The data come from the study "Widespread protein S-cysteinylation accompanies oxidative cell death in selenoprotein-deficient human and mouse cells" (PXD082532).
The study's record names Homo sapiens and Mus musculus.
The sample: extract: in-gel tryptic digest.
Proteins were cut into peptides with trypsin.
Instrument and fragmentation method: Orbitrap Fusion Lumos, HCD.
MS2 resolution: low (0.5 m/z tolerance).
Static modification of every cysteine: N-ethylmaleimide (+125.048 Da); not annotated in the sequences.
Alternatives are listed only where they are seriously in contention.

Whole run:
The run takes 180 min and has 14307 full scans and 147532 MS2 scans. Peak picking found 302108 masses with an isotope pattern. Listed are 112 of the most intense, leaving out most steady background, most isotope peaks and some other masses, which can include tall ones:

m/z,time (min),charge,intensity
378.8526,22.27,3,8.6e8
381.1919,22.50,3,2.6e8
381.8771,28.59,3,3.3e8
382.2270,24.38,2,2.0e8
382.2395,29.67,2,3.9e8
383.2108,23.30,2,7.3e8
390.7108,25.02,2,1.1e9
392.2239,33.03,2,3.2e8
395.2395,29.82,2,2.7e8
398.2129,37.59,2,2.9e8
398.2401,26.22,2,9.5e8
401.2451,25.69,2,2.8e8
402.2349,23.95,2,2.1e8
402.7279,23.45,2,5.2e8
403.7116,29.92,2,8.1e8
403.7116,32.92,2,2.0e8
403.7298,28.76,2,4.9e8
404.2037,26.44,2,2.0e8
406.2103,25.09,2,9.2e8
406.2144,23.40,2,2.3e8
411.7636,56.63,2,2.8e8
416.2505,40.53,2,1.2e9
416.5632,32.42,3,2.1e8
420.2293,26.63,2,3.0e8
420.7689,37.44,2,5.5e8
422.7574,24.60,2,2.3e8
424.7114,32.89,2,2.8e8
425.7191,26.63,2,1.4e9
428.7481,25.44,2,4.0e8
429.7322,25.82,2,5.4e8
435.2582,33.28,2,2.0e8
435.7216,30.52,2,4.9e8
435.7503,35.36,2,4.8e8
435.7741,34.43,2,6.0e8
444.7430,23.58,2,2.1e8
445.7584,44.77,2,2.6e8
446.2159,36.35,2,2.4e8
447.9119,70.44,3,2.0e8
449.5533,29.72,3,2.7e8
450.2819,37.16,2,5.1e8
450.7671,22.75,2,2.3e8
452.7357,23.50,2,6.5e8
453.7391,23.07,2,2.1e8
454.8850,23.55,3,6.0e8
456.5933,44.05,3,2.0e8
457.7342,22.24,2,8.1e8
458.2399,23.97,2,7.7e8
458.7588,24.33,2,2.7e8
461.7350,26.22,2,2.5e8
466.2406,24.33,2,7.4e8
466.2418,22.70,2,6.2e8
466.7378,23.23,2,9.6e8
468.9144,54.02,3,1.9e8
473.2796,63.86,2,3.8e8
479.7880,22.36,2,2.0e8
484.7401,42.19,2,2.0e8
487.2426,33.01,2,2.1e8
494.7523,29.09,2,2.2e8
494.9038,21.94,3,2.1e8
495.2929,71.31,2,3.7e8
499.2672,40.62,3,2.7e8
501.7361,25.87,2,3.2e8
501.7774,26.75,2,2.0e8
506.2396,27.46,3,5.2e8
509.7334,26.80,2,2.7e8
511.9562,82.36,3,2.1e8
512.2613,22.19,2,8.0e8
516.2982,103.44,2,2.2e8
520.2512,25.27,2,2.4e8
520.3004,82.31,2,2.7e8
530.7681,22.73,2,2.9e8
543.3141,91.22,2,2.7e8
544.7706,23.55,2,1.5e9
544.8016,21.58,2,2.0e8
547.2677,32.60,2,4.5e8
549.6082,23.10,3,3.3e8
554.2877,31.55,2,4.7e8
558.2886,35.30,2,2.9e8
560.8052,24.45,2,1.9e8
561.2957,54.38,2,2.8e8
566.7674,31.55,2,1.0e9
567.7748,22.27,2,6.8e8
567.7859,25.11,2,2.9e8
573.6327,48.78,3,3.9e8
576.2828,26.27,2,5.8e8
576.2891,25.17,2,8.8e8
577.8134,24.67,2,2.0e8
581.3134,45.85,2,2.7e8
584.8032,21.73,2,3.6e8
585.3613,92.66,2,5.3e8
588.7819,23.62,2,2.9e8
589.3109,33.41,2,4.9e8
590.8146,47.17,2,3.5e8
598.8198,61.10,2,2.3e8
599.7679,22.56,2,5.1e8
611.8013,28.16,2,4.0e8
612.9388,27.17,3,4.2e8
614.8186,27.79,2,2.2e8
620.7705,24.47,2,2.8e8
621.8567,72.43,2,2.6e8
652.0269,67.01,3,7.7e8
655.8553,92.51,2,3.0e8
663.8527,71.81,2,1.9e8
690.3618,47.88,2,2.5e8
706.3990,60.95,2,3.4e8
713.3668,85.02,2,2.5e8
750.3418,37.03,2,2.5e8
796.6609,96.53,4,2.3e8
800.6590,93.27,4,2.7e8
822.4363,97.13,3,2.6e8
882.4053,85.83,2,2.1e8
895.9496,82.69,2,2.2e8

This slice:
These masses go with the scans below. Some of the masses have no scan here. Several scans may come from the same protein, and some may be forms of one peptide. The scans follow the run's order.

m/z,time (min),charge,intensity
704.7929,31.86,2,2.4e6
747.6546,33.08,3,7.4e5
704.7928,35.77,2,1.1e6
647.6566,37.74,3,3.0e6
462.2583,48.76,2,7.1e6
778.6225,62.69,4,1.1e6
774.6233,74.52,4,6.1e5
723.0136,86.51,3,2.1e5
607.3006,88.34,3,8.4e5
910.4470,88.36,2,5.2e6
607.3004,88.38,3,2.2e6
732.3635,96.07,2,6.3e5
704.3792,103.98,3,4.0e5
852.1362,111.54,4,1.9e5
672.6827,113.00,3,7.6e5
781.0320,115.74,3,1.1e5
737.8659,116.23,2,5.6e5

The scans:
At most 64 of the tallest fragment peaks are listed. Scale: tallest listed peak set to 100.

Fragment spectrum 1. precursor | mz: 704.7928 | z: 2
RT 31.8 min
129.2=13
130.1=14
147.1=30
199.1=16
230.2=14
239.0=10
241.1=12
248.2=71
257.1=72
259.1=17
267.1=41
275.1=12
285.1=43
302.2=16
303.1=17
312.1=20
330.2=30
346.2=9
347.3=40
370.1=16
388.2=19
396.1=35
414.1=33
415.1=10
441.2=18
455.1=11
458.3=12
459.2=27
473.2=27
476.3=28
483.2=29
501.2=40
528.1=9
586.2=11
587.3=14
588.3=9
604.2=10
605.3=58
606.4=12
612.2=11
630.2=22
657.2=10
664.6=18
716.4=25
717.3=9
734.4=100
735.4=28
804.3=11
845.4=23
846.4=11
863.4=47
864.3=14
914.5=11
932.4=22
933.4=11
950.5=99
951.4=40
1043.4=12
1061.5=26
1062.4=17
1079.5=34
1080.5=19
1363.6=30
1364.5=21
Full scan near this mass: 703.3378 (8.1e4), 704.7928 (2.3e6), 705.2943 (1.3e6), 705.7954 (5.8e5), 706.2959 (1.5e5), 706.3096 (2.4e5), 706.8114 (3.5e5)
Interpretation: CTESEEEEVTK
Probability correct: 0.99
Not ruled out: none close
Protein: Ubiquitin carboxyl-terminal hydrolase 14 (USP14, P54578, Homo sapiens)
Fragment assignments: y_1-H2O (129.2) | y_1-NH3 (130.1) | y_1 (147.1) | y_2-H2O (230.2) | y_2 (248.2) | a_2 (302.2) | y_5^2 (303.1) | b_2-H2O (312.1) | b_2 (330.2) | y_3 (347.3) | b_3-H2O (441.2) | y_4-H2O (458.3) | b_3 (459.2) | y_4 (476.3) | b_4-H2O (528.1) | y_5-H2O (587.3) | y_5 (605.3) | y_5+i (606.4) | b_5-H2O (657.2) | y_6-H2O (716.4) | y_6 (734.4) | y_6+i (735.4) | b_6 (804.3) | y_7-H2O (845.4) | y_7 (863.4) | y_7+i (864.3) | y_8-H2O (932.4) | y_8 (950.5) | y_8+i (951.4) | y_9-H2O (1061.5) | y_9 (1079.5) | y_9+i (1080.5)

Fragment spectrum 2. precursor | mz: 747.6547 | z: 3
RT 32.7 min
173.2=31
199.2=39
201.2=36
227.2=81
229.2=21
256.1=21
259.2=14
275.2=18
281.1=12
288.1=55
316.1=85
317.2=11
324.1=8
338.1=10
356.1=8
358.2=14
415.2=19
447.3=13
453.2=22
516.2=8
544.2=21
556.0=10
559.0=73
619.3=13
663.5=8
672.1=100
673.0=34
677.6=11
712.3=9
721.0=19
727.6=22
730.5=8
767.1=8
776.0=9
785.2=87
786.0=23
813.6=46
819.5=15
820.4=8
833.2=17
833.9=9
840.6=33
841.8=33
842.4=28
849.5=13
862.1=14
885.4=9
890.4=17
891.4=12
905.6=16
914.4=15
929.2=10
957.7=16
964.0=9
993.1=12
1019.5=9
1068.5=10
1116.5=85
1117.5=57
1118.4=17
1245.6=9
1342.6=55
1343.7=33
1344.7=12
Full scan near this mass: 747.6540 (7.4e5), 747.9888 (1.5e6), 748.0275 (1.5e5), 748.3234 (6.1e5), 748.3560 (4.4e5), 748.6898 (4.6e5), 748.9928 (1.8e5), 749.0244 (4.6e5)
Interpretation: SCVEEPEPEPEAAEGDGDKK
Probability correct: 0.99
Not ruled out: none close
Protein: Hepatoma-derived growth factor (HDGF, P51858, Homo sapiens)
Fragment assignments: y_2 (275.2) | a_2 (288.1) | b_2 (316.1) | b_3 (415.2) | y_4 (447.3) | a_4 (516.2) | b_4 (544.2) | y_11^2 (559.0) | y_6 (619.3) | y_13^2 (672.1) | b_12^2 (712.3) | y_7-H2O (730.5) | y_15-H2O^2 (776.0) | y_15^2 (785.2) | y_8 (819.5) | y_8+i (820.4) | b_15^2 (840.6) | y_16^2 (849.5) | y_9 (890.4) | y_9+i (891.4) | y_17^2 (914.4) | y_10 (1019.5) | y_19-H2O^2 (1068.5) | y_11 (1116.5) | y_11+i (1117.5) | y_12 (1245.6) | y_13 (1342.6) | y_13+i (1343.7)

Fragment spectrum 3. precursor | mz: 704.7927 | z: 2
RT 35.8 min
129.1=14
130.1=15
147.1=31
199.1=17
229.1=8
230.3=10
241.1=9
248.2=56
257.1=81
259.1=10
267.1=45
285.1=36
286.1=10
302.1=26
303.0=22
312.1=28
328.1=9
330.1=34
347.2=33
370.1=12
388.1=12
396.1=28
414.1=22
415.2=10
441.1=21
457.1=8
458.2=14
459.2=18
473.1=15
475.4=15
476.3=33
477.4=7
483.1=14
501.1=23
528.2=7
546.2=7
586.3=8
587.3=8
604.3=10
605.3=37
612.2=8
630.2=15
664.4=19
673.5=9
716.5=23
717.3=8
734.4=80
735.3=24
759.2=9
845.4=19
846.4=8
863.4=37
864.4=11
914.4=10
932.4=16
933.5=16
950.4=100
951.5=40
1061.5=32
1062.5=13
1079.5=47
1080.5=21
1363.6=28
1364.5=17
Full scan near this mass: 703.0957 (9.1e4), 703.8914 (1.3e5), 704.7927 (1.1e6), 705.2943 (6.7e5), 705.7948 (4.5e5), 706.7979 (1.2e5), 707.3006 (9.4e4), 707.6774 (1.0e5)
Same precursor as scan 1, but 4 min later. Shared peaks include that scan's y_2, y_3, y_4, y_5, y_6, y_7, y_8 and y_9.
Interpretation: CTESEEEEVTK
Probability correct: 0.99
Not ruled out: none close
Protein: Ubiquitin carboxyl-terminal hydrolase 14 (USP14, P54578, Homo sapiens)
Fragment assignments: y_1-H2O (129.1) | y_1-NH3 (130.1) | y_1 (147.1) | y_2 (248.2) | a_2 (302.1) | b_2-H2O (312.1) | b_2 (330.1) | y_3 (347.2) | b_3-H2O (441.1) | y_4-H2O (458.2) | b_3 (459.2) | y_4 (476.3) | y_4+i (477.4) | b_4-H2O (528.2) | b_4 (546.2) | y_5-H2O (587.3) | y_5 (605.3) | y_6 (734.4) | y_6+i (735.3) | y_7-H2O (845.4) | y_7 (863.4) | y_7+i (864.4) | y_8-H2O (932.4) | y_8 (950.4) | y_8+i (951.5) | y_9 (1079.5) | y_9+i (1080.5)

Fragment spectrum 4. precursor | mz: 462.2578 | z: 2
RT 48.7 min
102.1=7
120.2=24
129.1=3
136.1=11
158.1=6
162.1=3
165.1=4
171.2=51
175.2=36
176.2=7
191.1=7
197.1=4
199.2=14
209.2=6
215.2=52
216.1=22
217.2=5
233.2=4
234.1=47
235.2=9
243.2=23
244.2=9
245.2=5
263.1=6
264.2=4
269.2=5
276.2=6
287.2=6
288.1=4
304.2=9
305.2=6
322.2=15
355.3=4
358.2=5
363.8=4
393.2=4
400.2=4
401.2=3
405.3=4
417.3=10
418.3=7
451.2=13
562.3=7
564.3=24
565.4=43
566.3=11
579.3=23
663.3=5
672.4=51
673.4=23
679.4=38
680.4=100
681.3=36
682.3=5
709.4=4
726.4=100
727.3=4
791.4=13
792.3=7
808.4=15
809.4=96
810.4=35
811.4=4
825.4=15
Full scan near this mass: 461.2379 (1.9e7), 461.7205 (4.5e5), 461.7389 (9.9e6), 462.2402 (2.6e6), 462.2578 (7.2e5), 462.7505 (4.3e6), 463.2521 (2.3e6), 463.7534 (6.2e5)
Interpretation: unidentified

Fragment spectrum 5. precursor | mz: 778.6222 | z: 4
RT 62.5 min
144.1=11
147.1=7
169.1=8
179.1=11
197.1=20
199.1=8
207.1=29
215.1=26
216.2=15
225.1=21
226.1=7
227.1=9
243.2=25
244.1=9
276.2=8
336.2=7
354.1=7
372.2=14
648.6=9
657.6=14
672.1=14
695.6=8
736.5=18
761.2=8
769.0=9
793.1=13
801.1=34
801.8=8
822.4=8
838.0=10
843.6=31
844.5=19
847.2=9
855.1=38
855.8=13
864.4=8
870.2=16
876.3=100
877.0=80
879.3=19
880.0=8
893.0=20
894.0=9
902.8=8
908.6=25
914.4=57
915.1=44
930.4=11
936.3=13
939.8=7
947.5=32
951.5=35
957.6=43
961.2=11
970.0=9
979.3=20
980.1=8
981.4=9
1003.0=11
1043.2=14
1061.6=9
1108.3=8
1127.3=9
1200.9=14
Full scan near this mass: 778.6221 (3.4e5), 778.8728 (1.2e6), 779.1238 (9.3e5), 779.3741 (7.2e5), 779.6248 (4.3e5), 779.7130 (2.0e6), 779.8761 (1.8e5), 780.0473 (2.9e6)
Interpretation: (ac)-EAENPEGEEKEAATLEVERPLPM(ox)EVEK
Probability correct: 0.60
Not ruled out: none close
Protein: Hepatoma-derived growth factor (HDGF, P51858, Homo sapiens), if the peptide is right
Fragment assignments: a_1 (144.1) | y_1 (147.1) | a_2 (215.1) | b_2-H2O (225.1) | b_2 (243.2) | y_2 (276.2) | b_3-H2O (354.1) | b_3 (372.2) | y_11^2 (672.1) | y_12^2 (736.5) | y_13^2 (793.1) | y_21^3 (801.1) | y_14^2 (843.6) | y_23^3 or b_16-H2O^2 (876.3) | y_15^2 (879.3) | y_16^2 or y_24^3 (914.4) | y_25^3 (957.6) | y_17-H2O^2 (970.0) | y_17^2 (979.3) | y_18^2 (1043.2) | y_21^2 (1200.9)

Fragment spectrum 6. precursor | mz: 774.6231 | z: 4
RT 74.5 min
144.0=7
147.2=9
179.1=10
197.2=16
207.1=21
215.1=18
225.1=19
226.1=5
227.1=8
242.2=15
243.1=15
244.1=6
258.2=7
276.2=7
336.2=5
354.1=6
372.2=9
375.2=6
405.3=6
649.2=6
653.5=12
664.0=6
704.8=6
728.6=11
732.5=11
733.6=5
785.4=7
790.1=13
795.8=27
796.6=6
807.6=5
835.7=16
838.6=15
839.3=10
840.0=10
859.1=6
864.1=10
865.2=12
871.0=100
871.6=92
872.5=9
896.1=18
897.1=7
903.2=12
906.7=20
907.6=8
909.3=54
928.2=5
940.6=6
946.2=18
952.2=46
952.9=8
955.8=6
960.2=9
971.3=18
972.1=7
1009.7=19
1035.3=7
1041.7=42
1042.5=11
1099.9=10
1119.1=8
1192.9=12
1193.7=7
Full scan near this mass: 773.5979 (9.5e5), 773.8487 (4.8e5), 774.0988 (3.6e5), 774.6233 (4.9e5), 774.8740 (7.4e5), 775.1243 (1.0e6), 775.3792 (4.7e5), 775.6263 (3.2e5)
Interpretation: (ac)-EAENPEGEEKEAATLEVERPLPMEVEK
Probability correct: 0.45
Not ruled out: none close
Protein: Hepatoma-derived growth factor (HDGF, P51858, Homo sapiens), if the peptide is right
Fragment assignments: a_1 (144.0) | y_1 (147.2) | a_2 (215.1) | b_2-H2O (225.1) | y_2-H2O (258.2) | y_2 (276.2) | b_3-H2O (354.1) | b_3 (372.2) | y_3 (375.2) | y_11^2 (664.0) | b_13-H2O^2 (704.8) | y_12^2 (728.6) | y_6 (732.5) | y_6+i (733.6) | y_21^3 (795.8) | y_14^2 (835.7) | y_22^3 (838.6) | y_15^2 or y_23^3 (871.0) | y_16^2 (906.7) | y_25^3 (952.2) | y_17^2 (971.3) | y_18^2 (1035.3) | y_19^2 (1099.9) | y_21^2 (1192.9)

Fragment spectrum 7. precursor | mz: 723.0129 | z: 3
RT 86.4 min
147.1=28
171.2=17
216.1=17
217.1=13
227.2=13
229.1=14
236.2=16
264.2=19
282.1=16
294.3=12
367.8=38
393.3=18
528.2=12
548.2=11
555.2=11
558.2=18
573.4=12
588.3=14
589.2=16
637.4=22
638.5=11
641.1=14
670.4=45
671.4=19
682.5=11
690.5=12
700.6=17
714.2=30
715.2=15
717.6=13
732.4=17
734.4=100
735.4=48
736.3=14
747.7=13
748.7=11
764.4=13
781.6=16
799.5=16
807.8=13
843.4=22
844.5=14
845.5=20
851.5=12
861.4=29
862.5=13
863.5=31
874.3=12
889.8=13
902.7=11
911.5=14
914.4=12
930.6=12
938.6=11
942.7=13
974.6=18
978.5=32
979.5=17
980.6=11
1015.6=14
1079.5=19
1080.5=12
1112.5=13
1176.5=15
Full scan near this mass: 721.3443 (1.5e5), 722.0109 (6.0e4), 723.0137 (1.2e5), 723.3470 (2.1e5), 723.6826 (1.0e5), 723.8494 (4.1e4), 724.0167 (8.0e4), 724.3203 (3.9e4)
Interpretation: (ac)-EKFEGVELNTDEPPM(ox)VFK
Probability correct: 0.75
Not ruled out: none close
Protein: Ubiquitin carboxyl-terminal hydrolase 14 (USP14, P54578, Homo sapiens), if the peptide is right
Fragment assignments: y_1 (147.1) | y_2 (294.3) | y_6^2 (367.8) | y_3 (393.3) | y_5 (637.4) | y_5+i (638.5) | b_6 (732.4) | y_6 (734.4) | y_6+i (735.4) | b_7-H2O (843.4) | b_7-H2O+i (844.5) | y_7-H2O (845.5) | b_7 (861.4) | b_7+i (862.5) | y_7 (863.5) | b_8 (974.6) | y_8 (978.5) | y_8+i (979.5) | y_9 (1079.5) | y_9+i (1080.5)

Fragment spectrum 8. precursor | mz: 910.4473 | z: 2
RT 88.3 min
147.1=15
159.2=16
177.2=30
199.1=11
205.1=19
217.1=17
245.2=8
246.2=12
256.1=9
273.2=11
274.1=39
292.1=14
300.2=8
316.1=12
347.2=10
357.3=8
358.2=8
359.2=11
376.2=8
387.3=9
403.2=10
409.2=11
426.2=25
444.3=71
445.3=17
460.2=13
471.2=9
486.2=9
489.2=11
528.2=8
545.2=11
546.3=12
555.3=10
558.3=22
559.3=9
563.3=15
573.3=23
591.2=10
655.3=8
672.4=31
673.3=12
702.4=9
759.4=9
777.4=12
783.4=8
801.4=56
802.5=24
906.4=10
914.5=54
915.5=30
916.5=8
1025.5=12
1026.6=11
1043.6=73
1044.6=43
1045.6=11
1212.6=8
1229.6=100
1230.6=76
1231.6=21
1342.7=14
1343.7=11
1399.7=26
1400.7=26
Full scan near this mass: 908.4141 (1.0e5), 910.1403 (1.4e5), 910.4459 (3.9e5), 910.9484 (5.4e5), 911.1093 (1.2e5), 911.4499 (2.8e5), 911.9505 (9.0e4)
Interpretation: GFSEGLWEIENNPTVK
Probability correct: 0.99
Not ruled out: none close
Protein: Hepatoma-derived growth factor (HDGF, P51858, Homo sapiens)
Fragment assignments: y_1 (147.1) | immonium W (159.2) | a_2 (177.2) | b_2 (205.1) | y_2 (246.2) | b_3-H2O (274.1) | b_3 (292.1) | y_3 (347.2) | b_4-H2O (403.2) | y_4-H2O (426.2) | y_4 (444.3) | y_4+i (445.3) | b_5-H2O (460.2) | y_5 (558.3) | y_5+i (559.3) | a_6 (563.3) | b_6-H2O (573.3) | b_6 (591.2) | y_6-NH3 (655.3) | y_6 (672.4) | y_6+i (673.3) | b_7-H2O (759.4) | b_7 (777.4) | y_7-H2O (783.4) | y_7 (801.4) | y_7+i (802.5) | b_8 (906.4) | y_8 (914.5) | y_8+i (915.5) | y_9-H2O (1025.5) | y_9 (1043.6) | y_9+i (1044.6) | y_10-NH3 (1212.6) | y_10 (1229.6) | y_10+i (1230.6) | y_11 (1342.7) | y_11+i (1343.7) | y_12 (1399.7) | y_12+i (1400.7)

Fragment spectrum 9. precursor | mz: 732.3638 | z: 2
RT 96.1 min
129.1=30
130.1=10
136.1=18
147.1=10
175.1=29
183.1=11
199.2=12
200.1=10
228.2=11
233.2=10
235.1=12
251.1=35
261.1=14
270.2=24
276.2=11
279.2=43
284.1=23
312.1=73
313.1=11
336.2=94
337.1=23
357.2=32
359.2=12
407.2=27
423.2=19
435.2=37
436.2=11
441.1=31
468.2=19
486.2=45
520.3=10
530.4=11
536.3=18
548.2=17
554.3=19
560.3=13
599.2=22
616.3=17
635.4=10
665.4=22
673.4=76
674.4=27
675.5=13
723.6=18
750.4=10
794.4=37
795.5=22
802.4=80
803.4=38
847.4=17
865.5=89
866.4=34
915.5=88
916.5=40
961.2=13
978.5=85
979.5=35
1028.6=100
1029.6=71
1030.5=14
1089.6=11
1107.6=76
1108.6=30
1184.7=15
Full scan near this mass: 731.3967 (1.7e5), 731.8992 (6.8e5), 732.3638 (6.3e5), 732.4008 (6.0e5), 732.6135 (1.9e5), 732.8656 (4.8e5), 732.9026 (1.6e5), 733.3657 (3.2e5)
Interpretation: CKEIAEELFTR
Probability correct: 0.99
Not ruled out: none close
Protein: AMP deaminase 2 (AMPD2, Q01433, Homo sapiens)
Fragment assignments: y_1 (175.1) | y_2 (276.2) | b_2 (357.2) | y_3 (423.2) | b_3-H2O (468.2) | b_3 (486.2) | y_4 (536.3) | y_9^2 (554.3) | b_4 (599.2) | y_5 (665.4) | parent-H2O^2 (723.6) | y_6 (794.4) | y_6+i (795.5) | y_7 (865.5) | y_7+i (866.4) | y_8 (978.5) | y_8+i (979.5) | y_9-H2O (1089.6) | y_9 (1107.6) | y_9+i (1108.6)

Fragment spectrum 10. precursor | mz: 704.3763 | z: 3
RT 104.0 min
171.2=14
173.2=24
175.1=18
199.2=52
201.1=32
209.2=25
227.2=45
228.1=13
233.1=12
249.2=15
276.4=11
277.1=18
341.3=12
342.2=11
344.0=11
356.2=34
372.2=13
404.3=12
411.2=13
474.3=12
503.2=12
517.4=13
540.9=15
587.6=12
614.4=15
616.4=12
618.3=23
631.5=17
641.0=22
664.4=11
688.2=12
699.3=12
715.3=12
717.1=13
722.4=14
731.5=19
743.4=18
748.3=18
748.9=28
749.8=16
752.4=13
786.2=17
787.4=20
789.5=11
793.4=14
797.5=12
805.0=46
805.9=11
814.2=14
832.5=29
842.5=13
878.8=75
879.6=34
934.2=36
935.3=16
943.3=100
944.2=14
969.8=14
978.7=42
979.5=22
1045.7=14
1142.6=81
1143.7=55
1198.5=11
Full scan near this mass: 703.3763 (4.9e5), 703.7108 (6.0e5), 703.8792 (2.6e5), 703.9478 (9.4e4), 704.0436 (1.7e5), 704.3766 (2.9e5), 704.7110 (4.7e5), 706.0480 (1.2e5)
Interpretation: (ac)-LAEFLSEHPNVTLTISAAR
Probability correct: 0.85
Not ruled out: none close
Protein: DNA dC->dU-editing enzyme APOBEC-3B (APOBEC3B, Q9UH17, Homo sapiens)
Fragment assignments: y_1 (175.1) | a_2 (199.2) | b_2-H2O (209.2) | b_2 (227.2) | b_3 (356.2) | y_4 (404.3) | b_4 (503.2) | y_5 (517.4) | b_5 (616.4) | y_6 (618.3) | b_11-H2O^2 or y_12-H2O^2 (631.5) | y_7 (731.5) | y_14^2 (748.9) | y_15^2 (805.0) | y_8 (832.5) | y_16^2 (878.8) | y_17^2 (943.3) | y_18^2 (978.7) | y_10 (1045.7) | y_11 (1142.6) | y_11+i (1143.7)

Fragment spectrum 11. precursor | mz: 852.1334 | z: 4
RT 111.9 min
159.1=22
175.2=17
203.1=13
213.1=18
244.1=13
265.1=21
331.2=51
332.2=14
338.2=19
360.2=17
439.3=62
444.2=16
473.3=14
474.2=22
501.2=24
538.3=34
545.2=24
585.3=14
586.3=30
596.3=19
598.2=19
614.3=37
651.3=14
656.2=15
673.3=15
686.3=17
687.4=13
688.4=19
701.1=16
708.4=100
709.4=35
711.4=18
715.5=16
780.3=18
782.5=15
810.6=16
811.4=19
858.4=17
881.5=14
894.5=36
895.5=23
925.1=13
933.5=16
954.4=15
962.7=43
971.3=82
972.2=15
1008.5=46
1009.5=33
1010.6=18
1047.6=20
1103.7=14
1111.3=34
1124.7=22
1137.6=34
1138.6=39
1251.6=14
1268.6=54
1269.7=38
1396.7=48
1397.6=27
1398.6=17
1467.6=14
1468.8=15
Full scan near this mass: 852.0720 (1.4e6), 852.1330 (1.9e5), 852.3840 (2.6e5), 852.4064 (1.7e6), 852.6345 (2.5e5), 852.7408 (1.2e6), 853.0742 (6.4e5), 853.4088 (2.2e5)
Interpretation: YEPFSFADDIGSNNCGYYDLQAVLTHQGR
Probability correct: 0.90
Not ruled out: none close
Protein: Ubiquitin carboxyl-terminal hydrolase 14 (USP14, P54578, Homo sapiens)
Fragment assignments: y_1 (175.2) | a_2 (265.1) | y_3 (360.2) | y_5 (598.2) | y_12^2 (701.1) | y_6 (711.4) | y_13^2 (782.5) | y_7 (810.6) | y_8 (881.5) | y_15^2 (925.1) | y_19^2 (1111.3)

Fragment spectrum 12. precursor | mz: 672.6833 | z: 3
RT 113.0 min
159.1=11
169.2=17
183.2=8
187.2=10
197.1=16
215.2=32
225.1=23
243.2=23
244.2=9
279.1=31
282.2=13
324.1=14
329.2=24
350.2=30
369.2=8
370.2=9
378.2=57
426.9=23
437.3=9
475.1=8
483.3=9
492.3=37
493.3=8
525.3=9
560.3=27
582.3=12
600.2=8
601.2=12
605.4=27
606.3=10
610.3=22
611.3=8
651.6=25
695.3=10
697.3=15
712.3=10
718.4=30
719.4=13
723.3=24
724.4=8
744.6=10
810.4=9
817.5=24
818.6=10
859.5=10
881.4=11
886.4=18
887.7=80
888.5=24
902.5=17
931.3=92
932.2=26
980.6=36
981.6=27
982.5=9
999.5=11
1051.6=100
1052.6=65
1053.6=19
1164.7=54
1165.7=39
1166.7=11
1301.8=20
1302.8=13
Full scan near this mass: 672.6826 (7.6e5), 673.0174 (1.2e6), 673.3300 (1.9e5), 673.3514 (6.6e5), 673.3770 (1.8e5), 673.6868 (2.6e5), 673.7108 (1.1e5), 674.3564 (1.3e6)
Interpretation: (ac)-LSGGGDWHIAYVLLYGPR
Probability correct: 0.85
Not ruled out: none close
Protein: Ubiquitin carboxyl-terminal hydrolase 14 (USP14, P54578, Homo sapiens)
Fragment assignments: immonium W (159.1) | a_2 (215.2) | b_2-H2O (225.1) | b_2 (243.2) | b_3-H2O (282.2) | y_3 (329.2) | b_8^2 (426.9) | b_9^2 (483.3) | y_4 (492.3) | y_4+i (493.3) | b_11^2 (600.2) | y_5 (605.4) | y_5+i (606.3) | y_11^2 (651.6) | b_7-H2O or b_13-H2O^2 (697.3) | y_6 (718.4) | y_6+i (719.4) | y_12^2 (744.6) | y_7 (817.5) | y_7+i (818.6) | y_16^2 (887.7) | y_17^2 (931.3) | y_8 (980.6) | y_8+i (981.6) | y_9 (1051.6) | y_9+i (1052.6) | y_10 (1164.7) | y_10+i (1165.7) | y_11 (1301.8) | y_11+i (1302.8)

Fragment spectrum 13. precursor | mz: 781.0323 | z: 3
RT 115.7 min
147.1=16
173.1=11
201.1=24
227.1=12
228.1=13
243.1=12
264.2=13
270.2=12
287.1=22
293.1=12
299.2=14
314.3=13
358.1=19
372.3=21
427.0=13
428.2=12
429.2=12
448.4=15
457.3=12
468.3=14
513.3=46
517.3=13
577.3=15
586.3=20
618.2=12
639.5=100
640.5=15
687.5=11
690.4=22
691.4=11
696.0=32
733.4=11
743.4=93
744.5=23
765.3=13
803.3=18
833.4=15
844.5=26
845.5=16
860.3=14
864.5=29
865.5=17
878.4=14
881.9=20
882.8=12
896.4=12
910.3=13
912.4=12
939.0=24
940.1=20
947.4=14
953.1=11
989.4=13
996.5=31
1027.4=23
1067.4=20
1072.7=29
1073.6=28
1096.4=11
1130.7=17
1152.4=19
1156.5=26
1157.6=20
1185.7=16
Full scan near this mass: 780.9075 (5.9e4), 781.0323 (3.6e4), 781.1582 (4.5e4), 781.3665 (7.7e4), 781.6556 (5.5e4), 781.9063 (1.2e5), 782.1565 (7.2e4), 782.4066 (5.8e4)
Interpretation: FPLM(ox)LDMYELCTPELQEK
Probability correct: 0.95
Not ruled out: none close
Protein: Ubiquitin carboxyl-terminal hydrolase 14 (USP14, P54578, Homo sapiens)
Fragment assignments: y_1 (147.1) | b_2-H2O (227.1) | y_6^2 (372.3) | y_4 (517.3) | b_6 (733.4) | y_6 (743.4) | y_6+i (744.5) | y_7 (844.5) | y_7+i (845.5) | b_7 (864.5) | b_7+i (865.5) | b_8 (1027.4) | b_9 (1156.5) | b_9+i (1157.6) | y_9 (1185.7)

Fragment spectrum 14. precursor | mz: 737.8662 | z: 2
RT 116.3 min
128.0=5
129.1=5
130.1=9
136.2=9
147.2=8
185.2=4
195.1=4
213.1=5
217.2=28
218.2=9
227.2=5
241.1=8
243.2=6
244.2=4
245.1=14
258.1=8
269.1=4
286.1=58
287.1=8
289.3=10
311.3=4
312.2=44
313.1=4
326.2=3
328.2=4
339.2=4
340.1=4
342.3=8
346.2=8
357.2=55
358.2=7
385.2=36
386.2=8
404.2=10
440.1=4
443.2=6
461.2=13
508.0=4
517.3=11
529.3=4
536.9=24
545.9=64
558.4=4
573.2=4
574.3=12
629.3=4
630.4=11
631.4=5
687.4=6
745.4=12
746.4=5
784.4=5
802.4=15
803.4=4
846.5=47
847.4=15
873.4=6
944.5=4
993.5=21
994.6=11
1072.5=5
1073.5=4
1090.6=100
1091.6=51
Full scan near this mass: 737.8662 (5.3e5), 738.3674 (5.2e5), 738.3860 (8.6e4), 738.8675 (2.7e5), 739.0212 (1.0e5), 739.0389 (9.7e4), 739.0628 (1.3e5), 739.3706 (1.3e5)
Interpretation: CGVPFTDLLDAAK
Probability correct: 0.99
Not ruled out: none close
Protein: AMP deaminase 2 (AMPD2, Q01433, Homo sapiens)
Fragment assignments: y_1-NH3 (130.1) | y_1 (147.2) | y_2 (218.2) | a_2 (258.1) | b_2-NH3 (269.1) | b_2 (286.1) | y_3 (289.3) | a_3 (357.2) | b_3 (385.2) | y_4 (404.2) | y_5 (517.3) | y_10-H2O^2 (536.9) | y_10^2 (545.9) | b_5 (629.3) | y_6 (630.4) | y_6+i (631.4) | y_7 (745.4) | y_7+i (746.4) | y_8 (846.5) | y_8+i (847.4) | y_9 (993.5) | y_9+i (994.6) | y_10-H2O (1072.5) | y_10 (1090.6) | y_10+i (1091.6)

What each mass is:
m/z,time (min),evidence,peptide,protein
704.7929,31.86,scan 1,CTESEEEEVTK,USP14
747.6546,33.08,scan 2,SCVEEPEPEPEAAEGDGDKK,HDGF
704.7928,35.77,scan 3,CTESEEEEVTK,USP14
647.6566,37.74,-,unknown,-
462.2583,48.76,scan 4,unknown,-
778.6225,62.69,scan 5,(ac)-EAENPEGEEKEAATLEVERPLPM(ox)EVEK (uncertain),"HDGF, if the peptide is right"
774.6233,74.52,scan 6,(ac)-EAENPEGEEKEAATLEVERPLPMEVEK (only a guess),"HDGF, if the peptide is right"
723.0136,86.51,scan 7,(ac)-EKFEGVELNTDEPPM(ox)VFK (uncertain),"USP14, if the peptide is right"
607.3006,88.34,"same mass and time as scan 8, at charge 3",GFSEGLWEIENNPTVK,HDGF
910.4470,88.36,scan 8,GFSEGLWEIENNPTVK,HDGF
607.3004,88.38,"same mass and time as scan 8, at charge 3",GFSEGLWEIENNPTVK,HDGF
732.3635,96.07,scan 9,CKEIAEELFTR,AMPD2
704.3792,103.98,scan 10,(ac)-LAEFLSEHPNVTLTISAAR,APOBEC3B
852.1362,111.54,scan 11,YEPFSFADDIGSNNCGYYDLQAVLTHQGR,USP14
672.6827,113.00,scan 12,(ac)-LSGGGDWHIAYVLLYGPR,USP14
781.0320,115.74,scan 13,FPLM(ox)LDMYELCTPELQEK,USP14
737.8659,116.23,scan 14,CGVPFTDLLDAAK,AMPD2

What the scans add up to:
- Scans 1, 3, 11, 12 and 13: 4 peptides of Ubiquitin carboxyl-terminal hydrolase 14 (USP14, P54578, Homo sapiens). These scans cover residues 257-267, 349-366, 401-429 and 466-483 of its 494 residues. Scan 7 may belong here too.
- Scans 2 and 8: 2 peptides of Hepatoma-derived growth factor (HDGF, P51858, Homo sapiens). These scans cover residues 81-96 and 107-126 of its 240 residues. Scans 5 and 6 may belong here too.
- Scans 9 and 14: 2 peptides of AMP deaminase 2 (AMPD2, Q01433, Homo sapiens). These scans cover residues 69-79 and 176-188 of its 825 residues.